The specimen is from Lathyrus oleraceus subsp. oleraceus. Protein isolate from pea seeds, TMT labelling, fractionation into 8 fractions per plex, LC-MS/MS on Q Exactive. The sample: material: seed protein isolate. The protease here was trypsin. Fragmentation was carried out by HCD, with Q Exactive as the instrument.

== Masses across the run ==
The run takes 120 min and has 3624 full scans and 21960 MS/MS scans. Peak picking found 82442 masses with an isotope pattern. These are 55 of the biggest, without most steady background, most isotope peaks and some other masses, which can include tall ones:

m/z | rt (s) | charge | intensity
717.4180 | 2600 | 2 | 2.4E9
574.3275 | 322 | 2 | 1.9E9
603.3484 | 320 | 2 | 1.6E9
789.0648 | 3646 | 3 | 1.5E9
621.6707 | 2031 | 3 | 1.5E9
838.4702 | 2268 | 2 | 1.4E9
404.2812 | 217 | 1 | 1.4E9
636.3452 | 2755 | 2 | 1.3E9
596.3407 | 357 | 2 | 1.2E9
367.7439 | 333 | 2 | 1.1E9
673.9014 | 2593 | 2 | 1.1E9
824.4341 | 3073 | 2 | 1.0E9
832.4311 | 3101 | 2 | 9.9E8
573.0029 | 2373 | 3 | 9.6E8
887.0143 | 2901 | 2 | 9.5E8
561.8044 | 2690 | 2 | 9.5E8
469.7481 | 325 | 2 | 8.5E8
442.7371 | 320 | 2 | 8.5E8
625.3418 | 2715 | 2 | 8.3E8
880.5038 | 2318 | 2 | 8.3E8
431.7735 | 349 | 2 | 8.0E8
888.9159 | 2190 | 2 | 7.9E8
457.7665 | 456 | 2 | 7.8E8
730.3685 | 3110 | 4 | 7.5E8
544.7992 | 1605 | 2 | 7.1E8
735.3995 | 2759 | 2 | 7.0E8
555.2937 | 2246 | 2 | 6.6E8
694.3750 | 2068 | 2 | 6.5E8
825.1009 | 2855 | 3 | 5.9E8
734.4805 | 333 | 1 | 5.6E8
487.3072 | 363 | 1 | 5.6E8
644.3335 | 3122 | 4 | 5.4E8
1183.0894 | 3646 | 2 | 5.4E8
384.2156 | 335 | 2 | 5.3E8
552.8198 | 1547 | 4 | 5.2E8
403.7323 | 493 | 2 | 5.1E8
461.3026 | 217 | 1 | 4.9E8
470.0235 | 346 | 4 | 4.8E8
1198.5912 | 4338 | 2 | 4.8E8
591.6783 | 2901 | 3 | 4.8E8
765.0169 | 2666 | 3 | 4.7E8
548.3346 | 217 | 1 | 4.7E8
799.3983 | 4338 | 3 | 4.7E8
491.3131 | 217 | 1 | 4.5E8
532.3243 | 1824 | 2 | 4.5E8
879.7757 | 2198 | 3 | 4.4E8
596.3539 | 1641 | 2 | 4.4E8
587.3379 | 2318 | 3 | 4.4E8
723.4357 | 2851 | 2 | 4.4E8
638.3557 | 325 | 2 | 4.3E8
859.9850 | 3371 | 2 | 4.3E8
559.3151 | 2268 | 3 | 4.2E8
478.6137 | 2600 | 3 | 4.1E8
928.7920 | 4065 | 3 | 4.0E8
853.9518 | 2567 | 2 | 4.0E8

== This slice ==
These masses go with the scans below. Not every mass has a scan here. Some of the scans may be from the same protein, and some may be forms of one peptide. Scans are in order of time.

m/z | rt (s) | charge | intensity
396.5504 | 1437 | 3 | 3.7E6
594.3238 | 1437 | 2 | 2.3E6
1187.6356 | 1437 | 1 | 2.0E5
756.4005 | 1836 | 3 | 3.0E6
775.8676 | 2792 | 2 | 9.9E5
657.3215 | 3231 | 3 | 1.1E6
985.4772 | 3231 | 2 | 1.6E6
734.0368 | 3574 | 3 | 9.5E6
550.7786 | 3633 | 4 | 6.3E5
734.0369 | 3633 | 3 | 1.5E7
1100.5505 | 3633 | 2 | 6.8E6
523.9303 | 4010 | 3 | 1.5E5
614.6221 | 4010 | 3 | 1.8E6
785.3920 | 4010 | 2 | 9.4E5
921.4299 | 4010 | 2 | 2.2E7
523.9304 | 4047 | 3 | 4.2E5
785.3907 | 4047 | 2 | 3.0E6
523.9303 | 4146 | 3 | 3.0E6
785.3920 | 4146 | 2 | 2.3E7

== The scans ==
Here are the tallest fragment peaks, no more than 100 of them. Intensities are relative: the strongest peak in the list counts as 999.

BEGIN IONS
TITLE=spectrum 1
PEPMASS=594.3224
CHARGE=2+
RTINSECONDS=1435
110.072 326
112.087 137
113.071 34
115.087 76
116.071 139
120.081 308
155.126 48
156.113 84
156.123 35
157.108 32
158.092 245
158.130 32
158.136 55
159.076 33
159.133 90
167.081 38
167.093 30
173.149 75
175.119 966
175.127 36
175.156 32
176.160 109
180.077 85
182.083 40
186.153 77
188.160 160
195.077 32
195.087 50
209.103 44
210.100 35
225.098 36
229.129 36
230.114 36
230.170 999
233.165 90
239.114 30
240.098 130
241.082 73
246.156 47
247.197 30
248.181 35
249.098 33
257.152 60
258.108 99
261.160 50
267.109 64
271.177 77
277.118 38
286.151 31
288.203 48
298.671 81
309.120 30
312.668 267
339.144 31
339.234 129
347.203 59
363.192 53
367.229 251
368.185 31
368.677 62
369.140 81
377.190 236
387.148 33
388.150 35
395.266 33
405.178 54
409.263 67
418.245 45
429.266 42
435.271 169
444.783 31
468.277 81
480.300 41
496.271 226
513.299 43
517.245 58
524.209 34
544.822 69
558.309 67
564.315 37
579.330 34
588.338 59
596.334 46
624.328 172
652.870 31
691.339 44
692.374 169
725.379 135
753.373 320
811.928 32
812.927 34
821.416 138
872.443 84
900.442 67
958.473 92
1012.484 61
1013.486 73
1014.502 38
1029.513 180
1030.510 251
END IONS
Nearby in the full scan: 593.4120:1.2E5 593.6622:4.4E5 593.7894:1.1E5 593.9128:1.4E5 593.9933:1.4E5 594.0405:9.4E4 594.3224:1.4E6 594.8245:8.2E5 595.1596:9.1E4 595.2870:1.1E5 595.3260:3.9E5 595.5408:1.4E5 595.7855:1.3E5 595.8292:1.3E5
Fragment assignments:
m/z 175.12: y1 +R
m/z 288.20: y2 +L
m/z 435.27: y3 +F
m/z 564.32: y4 +E
m/z 692.37: y5 +Q
m/z 821.42: y6 +E
m/z 367.23: b1 +[TMT6plex]-H
m/z 496.27: b2 +E
m/z 624.33: b3 +Q
m/z 753.37: b4 +E
m/z 377.19: b4(2+)
m/z 900.44: b5 +F
m/z 157.11: y1-H2O
m/z 158.09: y1-NH3
m/z 271.18: y2-NH3
m/z 418.25: y3-NH3
m/z 368.19: b4-H2O(2+)
m/z 368.68: b4-NH3(2+)
m/z 339.23: a1
m/z 468.28: a2
m/z 596.33: a3
m/z 725.38: a4
m/z 872.44: a5
m/z 230.11: internal-EQ-CO
m/z 233.17: internal-FL-CO
m/z 240.10: internal-EQ-H2O
m/z 258.11: internal-EQ
m/z 261.16: internal-FL
m/z 277.12: internal-EF
m/z 369.14: internal-EQE-H2O
m/z 387.15: internal-EQE
m/z 405.18: internal-QEF
m/z 110.07: imm H
m/z 112.09: imm R-NH3
m/z 120.08: imm F
m/z 230.17: tag ion
Rank 1: [TMT6plex]-HEQEFLR - 0.99
Protein: Legumin A2 (LEGA2, P15838)

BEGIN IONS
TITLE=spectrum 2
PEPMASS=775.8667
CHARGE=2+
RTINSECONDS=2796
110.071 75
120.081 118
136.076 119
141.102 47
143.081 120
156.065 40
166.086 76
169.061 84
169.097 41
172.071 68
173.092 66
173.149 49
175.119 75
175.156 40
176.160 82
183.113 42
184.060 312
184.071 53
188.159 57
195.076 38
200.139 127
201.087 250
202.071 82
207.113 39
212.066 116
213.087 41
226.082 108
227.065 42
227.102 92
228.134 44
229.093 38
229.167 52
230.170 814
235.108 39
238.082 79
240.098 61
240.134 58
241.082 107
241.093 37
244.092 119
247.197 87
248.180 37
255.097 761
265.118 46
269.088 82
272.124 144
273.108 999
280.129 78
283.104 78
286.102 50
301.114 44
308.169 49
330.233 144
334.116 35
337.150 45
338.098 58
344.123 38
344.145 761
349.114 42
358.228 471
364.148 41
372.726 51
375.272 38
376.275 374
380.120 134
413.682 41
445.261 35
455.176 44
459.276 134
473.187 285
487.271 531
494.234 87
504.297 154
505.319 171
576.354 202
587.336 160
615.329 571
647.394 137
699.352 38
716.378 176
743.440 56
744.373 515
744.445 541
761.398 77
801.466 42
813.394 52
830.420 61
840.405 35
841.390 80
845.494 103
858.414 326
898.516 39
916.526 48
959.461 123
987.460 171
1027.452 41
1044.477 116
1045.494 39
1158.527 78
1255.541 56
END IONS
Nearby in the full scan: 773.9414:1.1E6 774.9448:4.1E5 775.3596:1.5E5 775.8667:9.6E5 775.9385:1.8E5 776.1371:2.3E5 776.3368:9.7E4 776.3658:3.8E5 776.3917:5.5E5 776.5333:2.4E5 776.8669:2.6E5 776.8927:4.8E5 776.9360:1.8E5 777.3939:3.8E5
Fragment assignments:
m/z 166.09: y1 +F
m/z 358.23: b1 +[TMT6plex]-Q
m/z 487.27: b2 +E
m/z 615.33: b3 +Q
m/z 744.37: b4 +E
m/z 858.41: b5 +N
m/z 987.46: b6 +E
m/z 1044.48: b7 +G
m/z 1158.53: b8 +N
m/z 840.41: b5-H2O
m/z 841.39: b5-NH3
m/z 1027.45: b7-NH3
m/z 1255.54: b9-NH3
m/z 330.23: a1
m/z 459.28: a2
m/z 587.34: a3
m/z 716.38: a4
m/z 830.42: a5
m/z 959.46: a6
m/z 283.10: internal-NEG-H2O
m/z 301.11: internal-NEG
m/z 120.08: imm F
m/z 230.17: tag ion
Rank 1: [TMT6plex]-QEQENEGNNIF - 0.99
Protein: Legumin A2 (LEGA2, P15838) (or a close relative)

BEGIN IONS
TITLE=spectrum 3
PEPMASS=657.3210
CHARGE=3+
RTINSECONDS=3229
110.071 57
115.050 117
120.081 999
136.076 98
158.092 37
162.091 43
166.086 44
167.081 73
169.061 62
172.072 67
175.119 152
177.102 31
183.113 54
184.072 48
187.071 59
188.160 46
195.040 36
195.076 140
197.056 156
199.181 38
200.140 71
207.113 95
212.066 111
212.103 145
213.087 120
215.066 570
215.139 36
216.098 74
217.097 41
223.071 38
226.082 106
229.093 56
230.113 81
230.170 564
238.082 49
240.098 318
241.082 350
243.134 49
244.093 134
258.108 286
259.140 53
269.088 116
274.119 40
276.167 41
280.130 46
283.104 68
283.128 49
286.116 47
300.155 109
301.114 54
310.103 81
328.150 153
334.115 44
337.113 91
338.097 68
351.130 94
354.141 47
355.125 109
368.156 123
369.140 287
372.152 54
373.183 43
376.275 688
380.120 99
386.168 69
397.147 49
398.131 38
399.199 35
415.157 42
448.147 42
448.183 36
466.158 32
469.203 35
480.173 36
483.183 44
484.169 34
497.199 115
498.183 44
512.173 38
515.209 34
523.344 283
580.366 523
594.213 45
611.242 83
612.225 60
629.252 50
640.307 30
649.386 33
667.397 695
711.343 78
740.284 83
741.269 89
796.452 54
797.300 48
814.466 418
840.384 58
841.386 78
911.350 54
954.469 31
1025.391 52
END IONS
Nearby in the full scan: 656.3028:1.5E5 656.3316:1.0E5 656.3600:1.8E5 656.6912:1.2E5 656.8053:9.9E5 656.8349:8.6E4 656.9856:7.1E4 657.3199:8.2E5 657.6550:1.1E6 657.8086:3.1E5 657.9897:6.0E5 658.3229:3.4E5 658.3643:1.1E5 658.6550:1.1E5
Fragment assignments:
m/z 376.28: y1 +K[TMT6plex]
m/z 523.34: y2 +F
m/z 580.37: y3 +G
m/z 667.40: y4 +S
m/z 814.47: y5 +F
m/z 258.11: b2 +QE
m/z 386.17: b3 +Q
m/z 515.21: b4 +E
m/z 629.25: b5 +N
m/z 649.39: y4-H2O
m/z 796.45: y5-H2O
m/z 240.10: b2-H2O
m/z 241.08: b2-NH3
m/z 368.16: b3-H2O
m/z 369.14: b3-NH3
m/z 497.20: b4-H2O
m/z 498.18: b4-NH3
m/z 611.24: b5-H2O
m/z 612.23: b5-NH3
m/z 740.28: b6-H2O
m/z 741.27: b6-NH3
m/z 797.30: b7-H2O
m/z 911.35: b8-H2O
m/z 1025.39: b9-H2O
m/z 230.11: a2
m/z 169.06: internal-EG-H2O
m/z 172.07: internal-GN
m/z 187.07: internal-EG
m/z 216.10: internal-EN-CO
m/z 226.08: internal-EN-H2O
m/z 229.09: internal-NN
m/z 244.09: internal-EN
m/z 283.10: internal-NEG-H2O
m/z 286.12: internal-GNN
m/z 301.11: internal-NEG
m/z 354.14: internal-QEN-H2O
m/z 372.15: internal-QEN
m/z 399.20: internal-GNNI
m/z 415.16: internal-NEGN
m/z 120.08: imm F
m/z 230.17: tag ion
Rank 1: QEQENEGNNIFSGFK[TMT6plex] - 0.99
Protein: Legumin A2 (LEGA2, P15838) (or a close relative)

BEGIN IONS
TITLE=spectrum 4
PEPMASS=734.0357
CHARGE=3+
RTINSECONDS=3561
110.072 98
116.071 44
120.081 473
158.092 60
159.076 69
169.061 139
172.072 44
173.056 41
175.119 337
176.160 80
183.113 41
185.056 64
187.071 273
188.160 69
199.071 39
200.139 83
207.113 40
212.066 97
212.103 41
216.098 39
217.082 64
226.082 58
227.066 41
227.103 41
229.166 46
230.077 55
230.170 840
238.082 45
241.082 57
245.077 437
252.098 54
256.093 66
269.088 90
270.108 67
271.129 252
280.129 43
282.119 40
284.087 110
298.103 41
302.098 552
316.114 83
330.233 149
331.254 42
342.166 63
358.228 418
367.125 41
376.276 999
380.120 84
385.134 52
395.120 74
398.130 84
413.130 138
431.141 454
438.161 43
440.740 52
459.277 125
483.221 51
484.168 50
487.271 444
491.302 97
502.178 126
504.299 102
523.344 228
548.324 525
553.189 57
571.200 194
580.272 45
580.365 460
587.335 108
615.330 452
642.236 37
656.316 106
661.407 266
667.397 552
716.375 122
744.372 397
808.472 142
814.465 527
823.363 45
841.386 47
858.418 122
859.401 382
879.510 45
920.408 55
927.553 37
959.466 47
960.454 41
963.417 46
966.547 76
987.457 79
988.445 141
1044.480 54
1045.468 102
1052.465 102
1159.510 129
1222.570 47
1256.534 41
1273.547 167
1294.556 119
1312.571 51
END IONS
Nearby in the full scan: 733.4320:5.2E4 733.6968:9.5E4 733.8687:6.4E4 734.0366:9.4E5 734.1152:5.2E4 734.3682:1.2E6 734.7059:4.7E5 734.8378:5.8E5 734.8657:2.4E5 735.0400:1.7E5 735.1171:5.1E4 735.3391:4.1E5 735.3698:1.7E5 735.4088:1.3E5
Relative to scan 3, the neutral mass is about 230.14 Da heavier. Shared peaks include that scan's y1, y2, y3, y4 and y5. Shifted by that mass: that scan's b5 to 859.40.
Fragment assignments:
m/z 376.28: y1 +K[TMT6plex]
m/z 523.34: y2 +F
m/z 580.37: y3 +G
m/z 667.40: y4 +S
m/z 814.47: y5 +F
m/z 927.55: y6 +I
m/z 358.23: b1 +[TMT6plex]-Q
m/z 487.27: b2 +E
m/z 615.33: b3 +Q
m/z 744.37: b4 +E
m/z 859.40: b5 +N[Deamidated]
m/z 988.45: b6 +E
m/z 1045.47: b7 +G
m/z 1159.51: b8 +N
m/z 1273.55: b9 +N
m/z 841.39: b5-H2O
m/z 330.23: a1
m/z 459.28: a2
m/z 587.34: a3
m/z 716.38: a4
m/z 159.08: internal-EG-CO
m/z 169.06: internal-EG-H2O
m/z 172.07: internal-GN
m/z 187.07: internal-EG
m/z 217.08: internal-EN[Deamidated]-CO
m/z 227.07: internal-EN[Deamidated]-H2O
m/z 245.08: internal-EN[Deamidated]
m/z 284.09: internal-N[Deamidated]EG-H2O
m/z 302.10: internal-N[Deamidated]EG
m/z 431.14: internal-EN[Deamidated]EG
m/z 502.18: internal-EQEN[Deamidated]
m/z 120.08: imm F
m/z 230.17: tag ion
Rank 1: [TMT6plex]-QEQEN[Deamidated]EGNNIFSGFK[TMT6plex] - 0.60; [TMT6plex]-QEQENEGN[Deamidated]NIFSGFK[TMT6plex] - 0.35
The peaks do not settle the modification site.
Protein: Legumin A2 (LEGA2, P15838) (or a close relative)

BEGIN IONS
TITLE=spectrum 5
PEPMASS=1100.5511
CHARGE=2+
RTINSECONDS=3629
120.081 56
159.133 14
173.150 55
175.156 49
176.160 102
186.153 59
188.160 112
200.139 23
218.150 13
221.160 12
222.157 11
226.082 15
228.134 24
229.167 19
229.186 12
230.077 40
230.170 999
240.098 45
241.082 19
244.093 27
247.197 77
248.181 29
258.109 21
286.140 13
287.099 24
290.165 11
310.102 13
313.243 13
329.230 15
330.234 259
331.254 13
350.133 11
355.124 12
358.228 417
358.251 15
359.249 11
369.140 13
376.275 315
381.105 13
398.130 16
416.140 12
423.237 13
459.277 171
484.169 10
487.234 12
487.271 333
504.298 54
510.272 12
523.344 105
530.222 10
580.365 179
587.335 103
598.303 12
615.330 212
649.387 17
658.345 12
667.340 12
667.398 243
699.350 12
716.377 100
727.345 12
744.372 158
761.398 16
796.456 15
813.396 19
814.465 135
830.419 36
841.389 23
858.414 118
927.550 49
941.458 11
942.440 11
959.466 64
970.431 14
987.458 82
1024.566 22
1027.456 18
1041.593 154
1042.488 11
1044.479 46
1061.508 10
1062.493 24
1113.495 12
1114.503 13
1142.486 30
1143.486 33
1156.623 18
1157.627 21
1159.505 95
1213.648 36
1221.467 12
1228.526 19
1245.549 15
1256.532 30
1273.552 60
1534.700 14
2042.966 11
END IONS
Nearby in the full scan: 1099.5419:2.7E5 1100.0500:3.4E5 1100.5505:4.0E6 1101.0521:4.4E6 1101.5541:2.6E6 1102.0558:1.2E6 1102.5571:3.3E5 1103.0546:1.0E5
Against scan 3, this peptide measures about 230.15 Da heavier. Recurring here: scan 3's y1, y2, y3, y4 and y5.
Fragment assignments:
m/z 376.28: y1 +K[TMT6plex]
m/z 523.34: y2 +F
m/z 580.37: y3 +G
m/z 667.40: y4 +S
m/z 814.47: y5 +F
m/z 927.55: y6 +I
m/z 1041.59: y7 +N
m/z 1156.62: y8 +N[Deamidated]
m/z 1213.65: y9 +G
m/z 358.23: b1 +[TMT6plex]-Q
m/z 487.27: b2 +E
m/z 615.33: b3 +Q
m/z 744.37: b4 +E
m/z 858.41: b5 +N
m/z 987.46: b6 +E
m/z 1044.48: b7 +G
m/z 1159.51: b8 +N[Deamidated]
m/z 1273.55: b9 +N
m/z 359.25: y1-NH3
m/z 649.39: y4-H2O
m/z 796.46: y5-H2O
m/z 1024.57: y7-NH3
m/z 598.30: b3-NH3
m/z 727.35: b4-NH3
m/z 841.39: b5-NH3
m/z 970.43: b6-NH3
m/z 1027.46: b7-NH3
m/z 1142.49: b8-NH3
m/z 1256.53: b9-NH3
m/z 330.23: a1
m/z 459.28: a2
m/z 587.34: a3
m/z 716.38: a4
m/z 830.42: a5
m/z 959.47: a6
m/z 1245.55: a9
m/z 200.14: internal-NI-CO
m/z 226.08: internal-EN-H2O
m/z 228.13: internal-NI
m/z 230.08: internal-N[Deamidated]N
m/z 240.10: internal-EQ-H2O
m/z 244.09: internal-EN
m/z 258.11: internal-EQ
m/z 287.10: internal-GN[Deamidated]N
m/z 416.14: internal-NEGN[Deamidated]
m/z 120.08: imm F
m/z 230.17: tag ion
m/z 1143.49: b8-NH3 isotope
m/z 1157.63: y8 isotope
Rank 1: [TMT6plex]-QEQENEGN[Deamidated]NIFSGFK[TMT6plex] - 0.99
Protein: Legumin A2 (LEGA2, P15838) (or a close relative)

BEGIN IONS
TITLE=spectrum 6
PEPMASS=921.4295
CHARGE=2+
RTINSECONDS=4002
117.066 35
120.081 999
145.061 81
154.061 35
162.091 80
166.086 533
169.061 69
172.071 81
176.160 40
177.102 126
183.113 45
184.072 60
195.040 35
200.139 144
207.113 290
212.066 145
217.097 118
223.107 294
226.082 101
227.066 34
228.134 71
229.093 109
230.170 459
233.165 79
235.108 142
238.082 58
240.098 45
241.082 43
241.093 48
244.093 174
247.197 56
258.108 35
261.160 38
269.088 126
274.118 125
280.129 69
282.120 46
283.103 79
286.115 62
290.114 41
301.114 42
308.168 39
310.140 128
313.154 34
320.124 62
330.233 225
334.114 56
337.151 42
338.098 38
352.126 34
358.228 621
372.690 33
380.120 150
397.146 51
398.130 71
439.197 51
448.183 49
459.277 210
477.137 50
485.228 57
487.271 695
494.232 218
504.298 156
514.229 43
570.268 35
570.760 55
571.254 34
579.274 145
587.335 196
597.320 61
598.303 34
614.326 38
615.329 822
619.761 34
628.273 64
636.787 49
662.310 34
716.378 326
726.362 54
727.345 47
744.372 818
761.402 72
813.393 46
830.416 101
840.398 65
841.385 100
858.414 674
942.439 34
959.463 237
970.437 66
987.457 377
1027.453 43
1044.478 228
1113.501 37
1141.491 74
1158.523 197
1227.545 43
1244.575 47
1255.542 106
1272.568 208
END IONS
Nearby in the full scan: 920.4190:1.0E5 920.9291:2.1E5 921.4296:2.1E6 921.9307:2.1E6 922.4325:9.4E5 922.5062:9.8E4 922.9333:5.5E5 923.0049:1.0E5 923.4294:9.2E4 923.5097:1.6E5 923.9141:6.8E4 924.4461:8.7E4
Compared with scan 2, the neutral mass is about 291.13 Da heavier. Shared peaks include scan 2's b2, b3, b4, b5, b6, b7, b8 and y1.
Fragment assignments:
m/z 166.09: y1 +F
m/z 223.11: y2 +G
m/z 310.14: y3 +S
m/z 358.23: b1 +[TMT6plex]-Q
m/z 487.27: b2 +E
m/z 615.33: b3 +Q
m/z 744.37: b4 +E
m/z 858.41: b5 +N
m/z 987.46: b6 +E
m/z 1044.48: b7 +G
m/z 1158.52: b8 +N
m/z 1272.57: b9 +N
m/z 439.20: y4-H2O
m/z 597.32: b3-H2O
m/z 598.30: b3-NH3
m/z 726.36: b4-H2O
m/z 727.35: b4-NH3
m/z 840.40: b5-H2O
m/z 841.39: b5-NH3
m/z 970.44: b6-NH3
m/z 1027.45: b7-NH3
m/z 1141.49: b8-NH3
m/z 1255.54: b9-NH3
m/z 330.23: a1
m/z 459.28: a2
m/z 587.34: a3
m/z 716.38: a4
m/z 830.42: a5
m/z 959.46: a6
m/z 1244.58: a9
m/z 117.07: internal-SG-CO
m/z 145.06: internal-SG
m/z 172.07: internal-GN
m/z 200.14: internal-NI-CO
m/z 207.11: internal-FS-CO
m/z 217.10: internal-FS-H2O
m/z 226.08: internal-EN-H2O
m/z 228.13: internal-NI
m/z 229.09: internal-NN
m/z 233.17: internal-IF-CO
m/z 235.11: internal-FS
m/z 240.10: internal-EQ-H2O
m/z 244.09: internal-EN
m/z 258.11: internal-EQ
m/z 261.16: internal-IF
m/z 283.10: internal-NEG-H2O
m/z 286.12: internal-GNN
m/z 301.11: internal-NEG
m/z 120.08: imm F
m/z 230.17: tag ion
Rank 1: [TMT6plex]-QEQENEGNNIFSGF - 0.99
Protein: Legumin A2 (LEGA2, P15838) (or a close relative)

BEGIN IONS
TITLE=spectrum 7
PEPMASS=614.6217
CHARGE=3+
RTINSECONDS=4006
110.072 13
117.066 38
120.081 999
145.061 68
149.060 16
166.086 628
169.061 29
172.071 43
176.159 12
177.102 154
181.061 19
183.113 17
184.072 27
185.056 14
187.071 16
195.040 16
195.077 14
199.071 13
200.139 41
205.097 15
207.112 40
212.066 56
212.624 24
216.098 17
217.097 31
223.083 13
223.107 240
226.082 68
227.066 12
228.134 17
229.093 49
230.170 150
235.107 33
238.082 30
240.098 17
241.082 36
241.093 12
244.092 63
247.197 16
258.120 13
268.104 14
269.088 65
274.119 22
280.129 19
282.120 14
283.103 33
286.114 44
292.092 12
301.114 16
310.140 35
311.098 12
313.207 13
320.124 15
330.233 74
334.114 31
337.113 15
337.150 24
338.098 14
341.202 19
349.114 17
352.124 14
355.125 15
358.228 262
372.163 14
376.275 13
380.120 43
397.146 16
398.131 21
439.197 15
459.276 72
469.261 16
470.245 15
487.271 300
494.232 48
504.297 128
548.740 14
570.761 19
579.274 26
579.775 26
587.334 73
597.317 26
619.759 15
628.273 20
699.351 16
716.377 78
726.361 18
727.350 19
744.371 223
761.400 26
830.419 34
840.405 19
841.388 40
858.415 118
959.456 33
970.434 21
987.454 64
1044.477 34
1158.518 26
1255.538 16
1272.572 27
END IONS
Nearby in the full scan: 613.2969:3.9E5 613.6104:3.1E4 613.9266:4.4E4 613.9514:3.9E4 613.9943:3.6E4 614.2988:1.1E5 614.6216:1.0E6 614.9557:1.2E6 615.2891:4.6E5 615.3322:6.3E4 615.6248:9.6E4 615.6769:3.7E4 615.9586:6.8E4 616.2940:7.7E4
The same neutral mass as scan 6, at another charge and at about the same time. The peaks in common include scan 6's b5, b6, b7, b8, b9, y1, y2 and y3.
Fragment assignments:
m/z 166.09: y1 +F
m/z 223.11: y2 +G
m/z 310.14: y3 +S
m/z 358.23: b1 +[TMT6plex]-Q
m/z 487.27: b2 +E
m/z 744.37: b4 +QE
m/z 858.42: b5 +N
m/z 987.45: b6 +E
m/z 1044.48: b7 +G
m/z 1158.52: b8 +N
m/z 1272.57: b9 +N
m/z 205.10: y2-H2O
m/z 439.20: y4-H2O
m/z 469.26: b2-H2O
m/z 470.25: b2-NH3
m/z 597.32: b3-H2O
m/z 726.36: b4-H2O
m/z 727.35: b4-NH3
m/z 840.41: b5-H2O
m/z 841.39: b5-NH3
m/z 970.43: b6-NH3
m/z 1255.54: b9-NH3
m/z 330.23: a1
m/z 459.28: a2
m/z 587.33: a3
m/z 716.38: a4
m/z 830.42: a5
m/z 959.46: a6
m/z 117.07: internal-SG-CO
m/z 145.06: internal-SG
m/z 169.06: internal-EG-H2O
m/z 172.07: internal-GN
m/z 187.07: internal-EG
m/z 200.14: internal-NI-CO
m/z 207.11: internal-FS-CO
m/z 216.10: internal-EN-CO
m/z 217.10: internal-FS-H2O
m/z 226.08: internal-EN-H2O
m/z 228.13: internal-NI
m/z 229.09: internal-NN
m/z 235.11: internal-FS
m/z 244.09: internal-EN
m/z 283.10: internal-NEG-H2O
m/z 286.11: internal-GNN
m/z 301.11: internal-NEG
m/z 120.08: imm F
m/z 230.17: tag ion
Rank 1: [TMT6plex]-QEQENEGNNIFSGF - 0.99
Protein: Legumin A2 (LEGA2, P15838) (or a close relative)

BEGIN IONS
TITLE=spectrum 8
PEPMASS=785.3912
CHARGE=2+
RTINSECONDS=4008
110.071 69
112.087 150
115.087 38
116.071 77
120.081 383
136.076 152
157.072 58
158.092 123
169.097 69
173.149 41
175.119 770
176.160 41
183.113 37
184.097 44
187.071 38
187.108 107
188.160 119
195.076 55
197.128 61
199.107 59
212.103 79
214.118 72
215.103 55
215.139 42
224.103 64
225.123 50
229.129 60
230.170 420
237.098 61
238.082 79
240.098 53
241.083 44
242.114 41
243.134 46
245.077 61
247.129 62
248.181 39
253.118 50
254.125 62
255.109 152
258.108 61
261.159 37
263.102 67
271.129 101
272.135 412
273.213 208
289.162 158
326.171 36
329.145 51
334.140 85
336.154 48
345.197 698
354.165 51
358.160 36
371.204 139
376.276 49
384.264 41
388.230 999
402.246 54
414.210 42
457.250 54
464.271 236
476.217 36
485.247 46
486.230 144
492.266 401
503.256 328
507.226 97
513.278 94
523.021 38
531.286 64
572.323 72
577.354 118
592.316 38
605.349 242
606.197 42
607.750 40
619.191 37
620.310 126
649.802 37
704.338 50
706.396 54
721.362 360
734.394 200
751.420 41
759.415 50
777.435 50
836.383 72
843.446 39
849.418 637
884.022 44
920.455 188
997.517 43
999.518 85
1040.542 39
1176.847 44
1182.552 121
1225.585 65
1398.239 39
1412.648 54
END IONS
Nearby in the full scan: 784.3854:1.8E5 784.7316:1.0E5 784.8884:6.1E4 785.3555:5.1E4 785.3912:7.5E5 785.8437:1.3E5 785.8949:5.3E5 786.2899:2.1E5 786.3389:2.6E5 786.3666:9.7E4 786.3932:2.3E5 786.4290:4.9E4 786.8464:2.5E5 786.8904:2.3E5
Fragment assignments:
m/z 175.12: y1 +R
m/z 289.16: y2 +N
m/z 388.23: y3 +V
m/z 503.26: y4 +N[Deamidated]
m/z 721.36: y6 +AF
m/z 836.38: y7 +D
m/z 1225.59: y10 +FLE
m/z 345.20: b1 +[TMT6plex]-D
m/z 492.27: b2 +F
m/z 605.35: b3 +L
m/z 734.39: b4 +E
m/z 849.42: b5 +D
m/z 920.46: b6 +A
m/z 1182.55: b8 +FN[Deamidated]
m/z 158.09: y1-NH3
m/z 272.14: y2-NH3
m/z 371.20: y3-NH3
m/z 485.25: y4-H2O
m/z 486.23: y4-NH3
m/z 704.34: y6-NH3
m/z 464.27: a2
m/z 577.35: a3
m/z 706.40: a4
m/z 187.07: internal-DA
m/z 187.11: internal-N[Deamidated]V-CO
m/z 214.12: internal-VN
m/z 215.10: internal-N[Deamidated]V
m/z 215.14: internal-LE-CO
m/z 225.12: internal-LE-H2O
m/z 243.13: internal-LE
m/z 245.08: internal-ED
m/z 261.16: internal-FL
m/z 263.10: internal-FN[Deamidated]
m/z 329.15: internal-N[Deamidated]VN
m/z 334.14: internal-DAF
m/z 358.16: internal-LED
m/z 476.22: internal-FN[Deamidated]VN
m/z 112.09: imm R-NH3
m/z 120.08: imm F
m/z 230.17: tag ion
Rank 1: [TMT6plex]-DFLEDAFN[Deamidated]VNR - 0.99
Protein: Legumin A2 (LEGA2, P15838)

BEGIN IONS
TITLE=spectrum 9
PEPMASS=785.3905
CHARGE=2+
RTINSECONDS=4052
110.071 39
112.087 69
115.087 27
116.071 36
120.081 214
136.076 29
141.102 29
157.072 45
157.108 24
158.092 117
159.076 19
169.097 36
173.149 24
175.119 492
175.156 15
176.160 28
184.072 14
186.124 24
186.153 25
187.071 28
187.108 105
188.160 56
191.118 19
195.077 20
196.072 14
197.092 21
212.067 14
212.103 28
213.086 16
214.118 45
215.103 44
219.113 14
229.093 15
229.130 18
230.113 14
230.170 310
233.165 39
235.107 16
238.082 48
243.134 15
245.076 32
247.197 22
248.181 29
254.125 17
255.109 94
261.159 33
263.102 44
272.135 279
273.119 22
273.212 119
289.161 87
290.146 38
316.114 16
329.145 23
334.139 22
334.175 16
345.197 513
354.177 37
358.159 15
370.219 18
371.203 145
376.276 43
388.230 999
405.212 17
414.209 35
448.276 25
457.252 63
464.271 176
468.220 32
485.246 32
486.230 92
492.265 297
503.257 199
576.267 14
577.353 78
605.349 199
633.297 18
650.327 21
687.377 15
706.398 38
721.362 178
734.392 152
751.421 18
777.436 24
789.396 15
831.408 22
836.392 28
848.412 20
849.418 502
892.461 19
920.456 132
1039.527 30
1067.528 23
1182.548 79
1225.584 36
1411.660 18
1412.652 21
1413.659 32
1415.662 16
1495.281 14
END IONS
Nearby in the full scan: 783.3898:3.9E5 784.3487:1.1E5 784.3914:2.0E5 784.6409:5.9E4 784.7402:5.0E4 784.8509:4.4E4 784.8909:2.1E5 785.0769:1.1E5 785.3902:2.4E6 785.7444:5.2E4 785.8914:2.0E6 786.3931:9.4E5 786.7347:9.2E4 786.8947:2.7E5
The same precursor as scan 8. Shared peaks include that scan's b8, y1, y2, y3, y4, y6, y7 and y10.
Fragment assignments:
m/z 175.12: y1 +R
m/z 289.16: y2 +N
m/z 388.23: y3 +V
m/z 503.26: y4 +N[Deamidated]
m/z 650.33: y5 +F
m/z 721.36: y6 +A
m/z 836.39: y7 +D
m/z 1225.58: y10 +FLE
m/z 345.20: b1 +[TMT6plex]-D
m/z 492.27: b2 +F
m/z 605.35: b3 +L
m/z 734.39: b4 +E
m/z 849.42: b5 +D
m/z 920.46: b6 +A
m/z 1067.53: b7 +F
m/z 1182.55: b8 +N[Deamidated]
m/z 157.11: y1-H2O
m/z 158.09: y1-NH3
m/z 272.14: y2-NH3
m/z 370.22: y3-H2O
m/z 371.20: y3-NH3
m/z 485.25: y4-H2O
m/z 486.23: y4-NH3
m/z 633.30: y5-NH3
m/z 831.41: b5-H2O
m/z 464.27: a2
m/z 577.35: a3
m/z 706.40: a4
m/z 892.46: a6
m/z 1039.53: a7
m/z 159.08: internal-DA-CO
m/z 186.12: internal-VN-CO
m/z 187.07: internal-DA
m/z 187.11: internal-N[Deamidated]V-CO
m/z 191.12: internal-AF-CO
m/z 214.12: internal-VN
m/z 215.10: internal-N[Deamidated]V
m/z 219.11: internal-AF
m/z 233.17: internal-FL-CO
m/z 235.11: internal-FN[Deamidated]-CO
m/z 243.13: internal-LE
m/z 245.08: internal-ED
m/z 261.16: internal-FL
m/z 263.10: internal-FN[Deamidated]
m/z 316.11: internal-EDA
m/z 329.15: internal-N[Deamidated]VN
m/z 334.14: internal-DAF
m/z 358.16: internal-LED
m/z 112.09: imm R-NH3
m/z 120.08: imm F
m/z 230.17: tag ion
Rank 1: [TMT6plex]-DFLEDAFN[Deamidated]VNR - 0.99
Protein: Legumin A2 (LEGA2, P15838)

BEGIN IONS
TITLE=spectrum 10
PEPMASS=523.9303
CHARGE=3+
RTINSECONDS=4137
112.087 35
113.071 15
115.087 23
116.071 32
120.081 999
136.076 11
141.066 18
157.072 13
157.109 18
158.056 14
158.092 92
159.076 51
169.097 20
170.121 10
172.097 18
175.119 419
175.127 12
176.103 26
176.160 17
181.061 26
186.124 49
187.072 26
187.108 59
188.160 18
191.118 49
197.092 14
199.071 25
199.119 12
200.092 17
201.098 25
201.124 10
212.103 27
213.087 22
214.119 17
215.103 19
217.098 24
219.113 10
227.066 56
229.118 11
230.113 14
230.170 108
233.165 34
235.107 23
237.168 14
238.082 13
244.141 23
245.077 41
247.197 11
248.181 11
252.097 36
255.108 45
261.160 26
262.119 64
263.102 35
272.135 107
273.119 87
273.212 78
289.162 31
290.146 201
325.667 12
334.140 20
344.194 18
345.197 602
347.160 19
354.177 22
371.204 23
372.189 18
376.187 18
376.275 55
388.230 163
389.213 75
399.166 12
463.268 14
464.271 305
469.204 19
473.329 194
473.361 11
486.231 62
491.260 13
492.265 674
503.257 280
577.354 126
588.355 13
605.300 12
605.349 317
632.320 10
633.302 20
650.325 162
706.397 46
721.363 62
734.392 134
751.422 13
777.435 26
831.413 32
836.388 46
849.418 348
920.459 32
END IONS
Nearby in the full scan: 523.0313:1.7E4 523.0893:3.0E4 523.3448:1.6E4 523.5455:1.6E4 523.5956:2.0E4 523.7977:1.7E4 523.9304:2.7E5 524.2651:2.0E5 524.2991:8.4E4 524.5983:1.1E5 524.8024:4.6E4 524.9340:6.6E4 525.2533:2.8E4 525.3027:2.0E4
Same neutral mass as scan 8, in a different charge state, but 2 min later. A modification may sit on another residue here, which would move the fragments between the two sites. Shared peaks include scan 8's b3, b4, b5, b6, y1, y4, y6 and y7.
Fragment assignments:
m/z 175.12: y1 +R
m/z 290.15: y2 +N[Deamidated]
m/z 389.21: y3 +V
m/z 503.26: y4 +N
m/z 650.33: y5 +F
m/z 325.67: y5(2+)
m/z 721.36: y6 +A
m/z 836.39: y7 +D
m/z 345.20: b1 +[TMT6plex]-D
m/z 492.27: b2 +F
m/z 605.35: b3 +L
m/z 734.39: b4 +E
m/z 849.42: b5 +D
m/z 920.46: b6 +A
m/z 157.11: y1-H2O
m/z 158.09: y1-NH3
m/z 272.14: y2-H2O
m/z 273.12: y2-NH3
m/z 371.20: y3-H2O
m/z 372.19: y3-NH3
m/z 486.23: y4-NH3
m/z 633.30: y5-NH3
m/z 831.41: b5-H2O
m/z 464.27: a2
m/z 577.35: a3
m/z 706.40: a4
m/z 159.08: internal-DA-CO
m/z 186.12: internal-NV-CO
m/z 187.07: internal-DA
m/z 187.11: internal-VN[Deamidated]-CO
m/z 191.12: internal-AF-CO
m/z 214.12: internal-NV
m/z 215.10: internal-VN[Deamidated]
m/z 219.11: internal-AF
m/z 227.07: internal-ED-H2O
m/z 233.17: internal-FL-CO
m/z 245.08: internal-ED
m/z 261.16: internal-FL
m/z 262.12: internal-FN
m/z 334.14: internal-DAF
m/z 112.09: imm R-NH3
m/z 120.08: imm F
m/z 230.17: tag ion
Rank 1: [TMT6plex]-DFLEDAFNVN[Deamidated]R - 0.95
Protein: Legumin A2 (LEGA2, P15838)

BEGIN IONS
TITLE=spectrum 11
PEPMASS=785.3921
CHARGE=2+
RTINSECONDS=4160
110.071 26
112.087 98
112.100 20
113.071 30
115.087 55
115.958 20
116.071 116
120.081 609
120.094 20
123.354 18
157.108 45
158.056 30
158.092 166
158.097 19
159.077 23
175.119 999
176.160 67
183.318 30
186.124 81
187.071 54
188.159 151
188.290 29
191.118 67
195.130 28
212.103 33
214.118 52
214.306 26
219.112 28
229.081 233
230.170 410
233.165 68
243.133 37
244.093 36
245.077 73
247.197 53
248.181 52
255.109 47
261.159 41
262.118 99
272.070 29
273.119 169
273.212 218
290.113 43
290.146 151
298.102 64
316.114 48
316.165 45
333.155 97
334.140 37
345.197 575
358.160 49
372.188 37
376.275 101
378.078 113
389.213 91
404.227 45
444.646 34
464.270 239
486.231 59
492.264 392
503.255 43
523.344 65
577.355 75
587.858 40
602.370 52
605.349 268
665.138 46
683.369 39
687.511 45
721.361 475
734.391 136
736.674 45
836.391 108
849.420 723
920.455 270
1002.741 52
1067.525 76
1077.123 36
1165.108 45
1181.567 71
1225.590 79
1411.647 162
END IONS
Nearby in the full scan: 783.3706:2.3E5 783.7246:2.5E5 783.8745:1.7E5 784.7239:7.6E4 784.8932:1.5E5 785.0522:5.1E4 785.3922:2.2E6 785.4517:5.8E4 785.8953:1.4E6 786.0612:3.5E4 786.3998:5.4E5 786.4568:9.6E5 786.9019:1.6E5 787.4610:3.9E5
Same neutral mass as scan 10, at another charge and at about the same time. Shared peaks include that scan's b5, b6, y1, y2, y3, y4, y6 and y7.
Fragment assignments:
m/z 175.12: y1 +R
m/z 290.15: y2 +N[Deamidated]
m/z 389.21: y3 +V
m/z 503.26: y4 +N
m/z 721.36: y6 +AF
m/z 836.39: y7 +D
m/z 1225.59: y10 +FLE
m/z 345.20: b1 +[TMT6plex]-D
m/z 492.26: b2 +F
m/z 605.35: b3 +L
m/z 734.39: b4 +E
m/z 849.42: b5 +D
m/z 920.46: b6 +A
m/z 1067.53: b7 +F
m/z 1181.57: b8 +N
m/z 157.11: y1-H2O
m/z 158.09: y1-NH3
m/z 273.12: y2-NH3
m/z 372.19: y3-NH3
m/z 486.23: y4-NH3
m/z 464.27: a2
m/z 577.36: a3
m/z 159.08: internal-DA-CO
m/z 186.12: internal-NV-CO
m/z 187.07: internal-DA
m/z 191.12: internal-AF-CO
m/z 214.12: internal-NV
m/z 219.11: internal-AF
m/z 233.17: internal-FL-CO
m/z 243.13: internal-LE
m/z 245.08: internal-ED
m/z 261.16: internal-FL
m/z 262.12: internal-FN
m/z 298.10: internal-EDA-H2O
m/z 316.11: internal-EDA
m/z 333.16: internal-AFN
m/z 334.14: internal-DAF
m/z 358.16: internal-LED
m/z 112.09: imm R-NH3
m/z 120.08: imm F
m/z 230.17: tag ion
Rank 1: [TMT6plex]-DFLEDAFNVN[Deamidated]R - 0.99
Protein: Legumin A2 (LEGA2, P15838)

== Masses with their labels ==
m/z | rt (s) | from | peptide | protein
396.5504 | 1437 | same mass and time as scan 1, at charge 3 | [TMT6plex]-HEQEFLR | LEGA2
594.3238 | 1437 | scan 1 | [TMT6plex]-HEQEFLR | LEGA2
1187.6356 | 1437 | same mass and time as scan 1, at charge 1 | [TMT6plex]-HEQEFLR | LEGA2
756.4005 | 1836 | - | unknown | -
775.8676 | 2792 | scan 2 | [TMT6plex]-QEQENEGNNIF | LEGA2 (or a close relative)
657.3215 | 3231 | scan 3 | QEQENEGNNIFSGFK[TMT6plex] | LEGA2 (or a close relative)
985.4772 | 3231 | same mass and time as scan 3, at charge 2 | QEQENEGNNIFSGFK[TMT6plex] | LEGA2 (or a close relative)
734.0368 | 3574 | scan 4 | [TMT6plex]-QEQEN[Deamidated]EGNNIFSGFK[TMT6plex] (site uncertain) | LEGA2 (or a close relative)
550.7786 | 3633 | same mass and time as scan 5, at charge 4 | [TMT6plex]-QEQENEGN[Deamidated]NIFSGFK[TMT6plex] | LEGA2 (or a close relative)
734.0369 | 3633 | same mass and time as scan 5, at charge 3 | [TMT6plex]-QEQENEGN[Deamidated]NIFSGFK[TMT6plex] | LEGA2 (or a close relative)
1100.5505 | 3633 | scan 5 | [TMT6plex]-QEQENEGN[Deamidated]NIFSGFK[TMT6plex] | LEGA2 (or a close relative)
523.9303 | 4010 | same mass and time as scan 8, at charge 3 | [TMT6plex]-DFLEDAFN[Deamidated]VNR | LEGA2
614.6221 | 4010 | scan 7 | [TMT6plex]-QEQENEGNNIFSGF | LEGA2 (or a close relative)
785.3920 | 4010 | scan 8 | [TMT6plex]-DFLEDAFN[Deamidated]VNR | LEGA2
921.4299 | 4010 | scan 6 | [TMT6plex]-QEQENEGNNIFSGF | LEGA2 (or a close relative)
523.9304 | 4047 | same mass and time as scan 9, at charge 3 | [TMT6plex]-DFLEDAFN[Deamidated]VNR | LEGA2
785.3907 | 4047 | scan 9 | [TMT6plex]-DFLEDAFN[Deamidated]VNR | LEGA2
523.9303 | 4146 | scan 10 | [TMT6plex]-DFLEDAFNVN[Deamidated]R | LEGA2
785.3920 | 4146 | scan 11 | [TMT6plex]-DFLEDAFNVN[Deamidated]R | LEGA2

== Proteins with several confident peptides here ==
- Scans 1, 2, 3, 4, 5, 6, 7, 8, 9, 10 and 11: 5 peptides of Legumin A2 (LEGA2, P15838). These scans cover residues 188-194, 203-217 and 219-229 of its 520 residues. 3 of the peptides could also come from a close relative.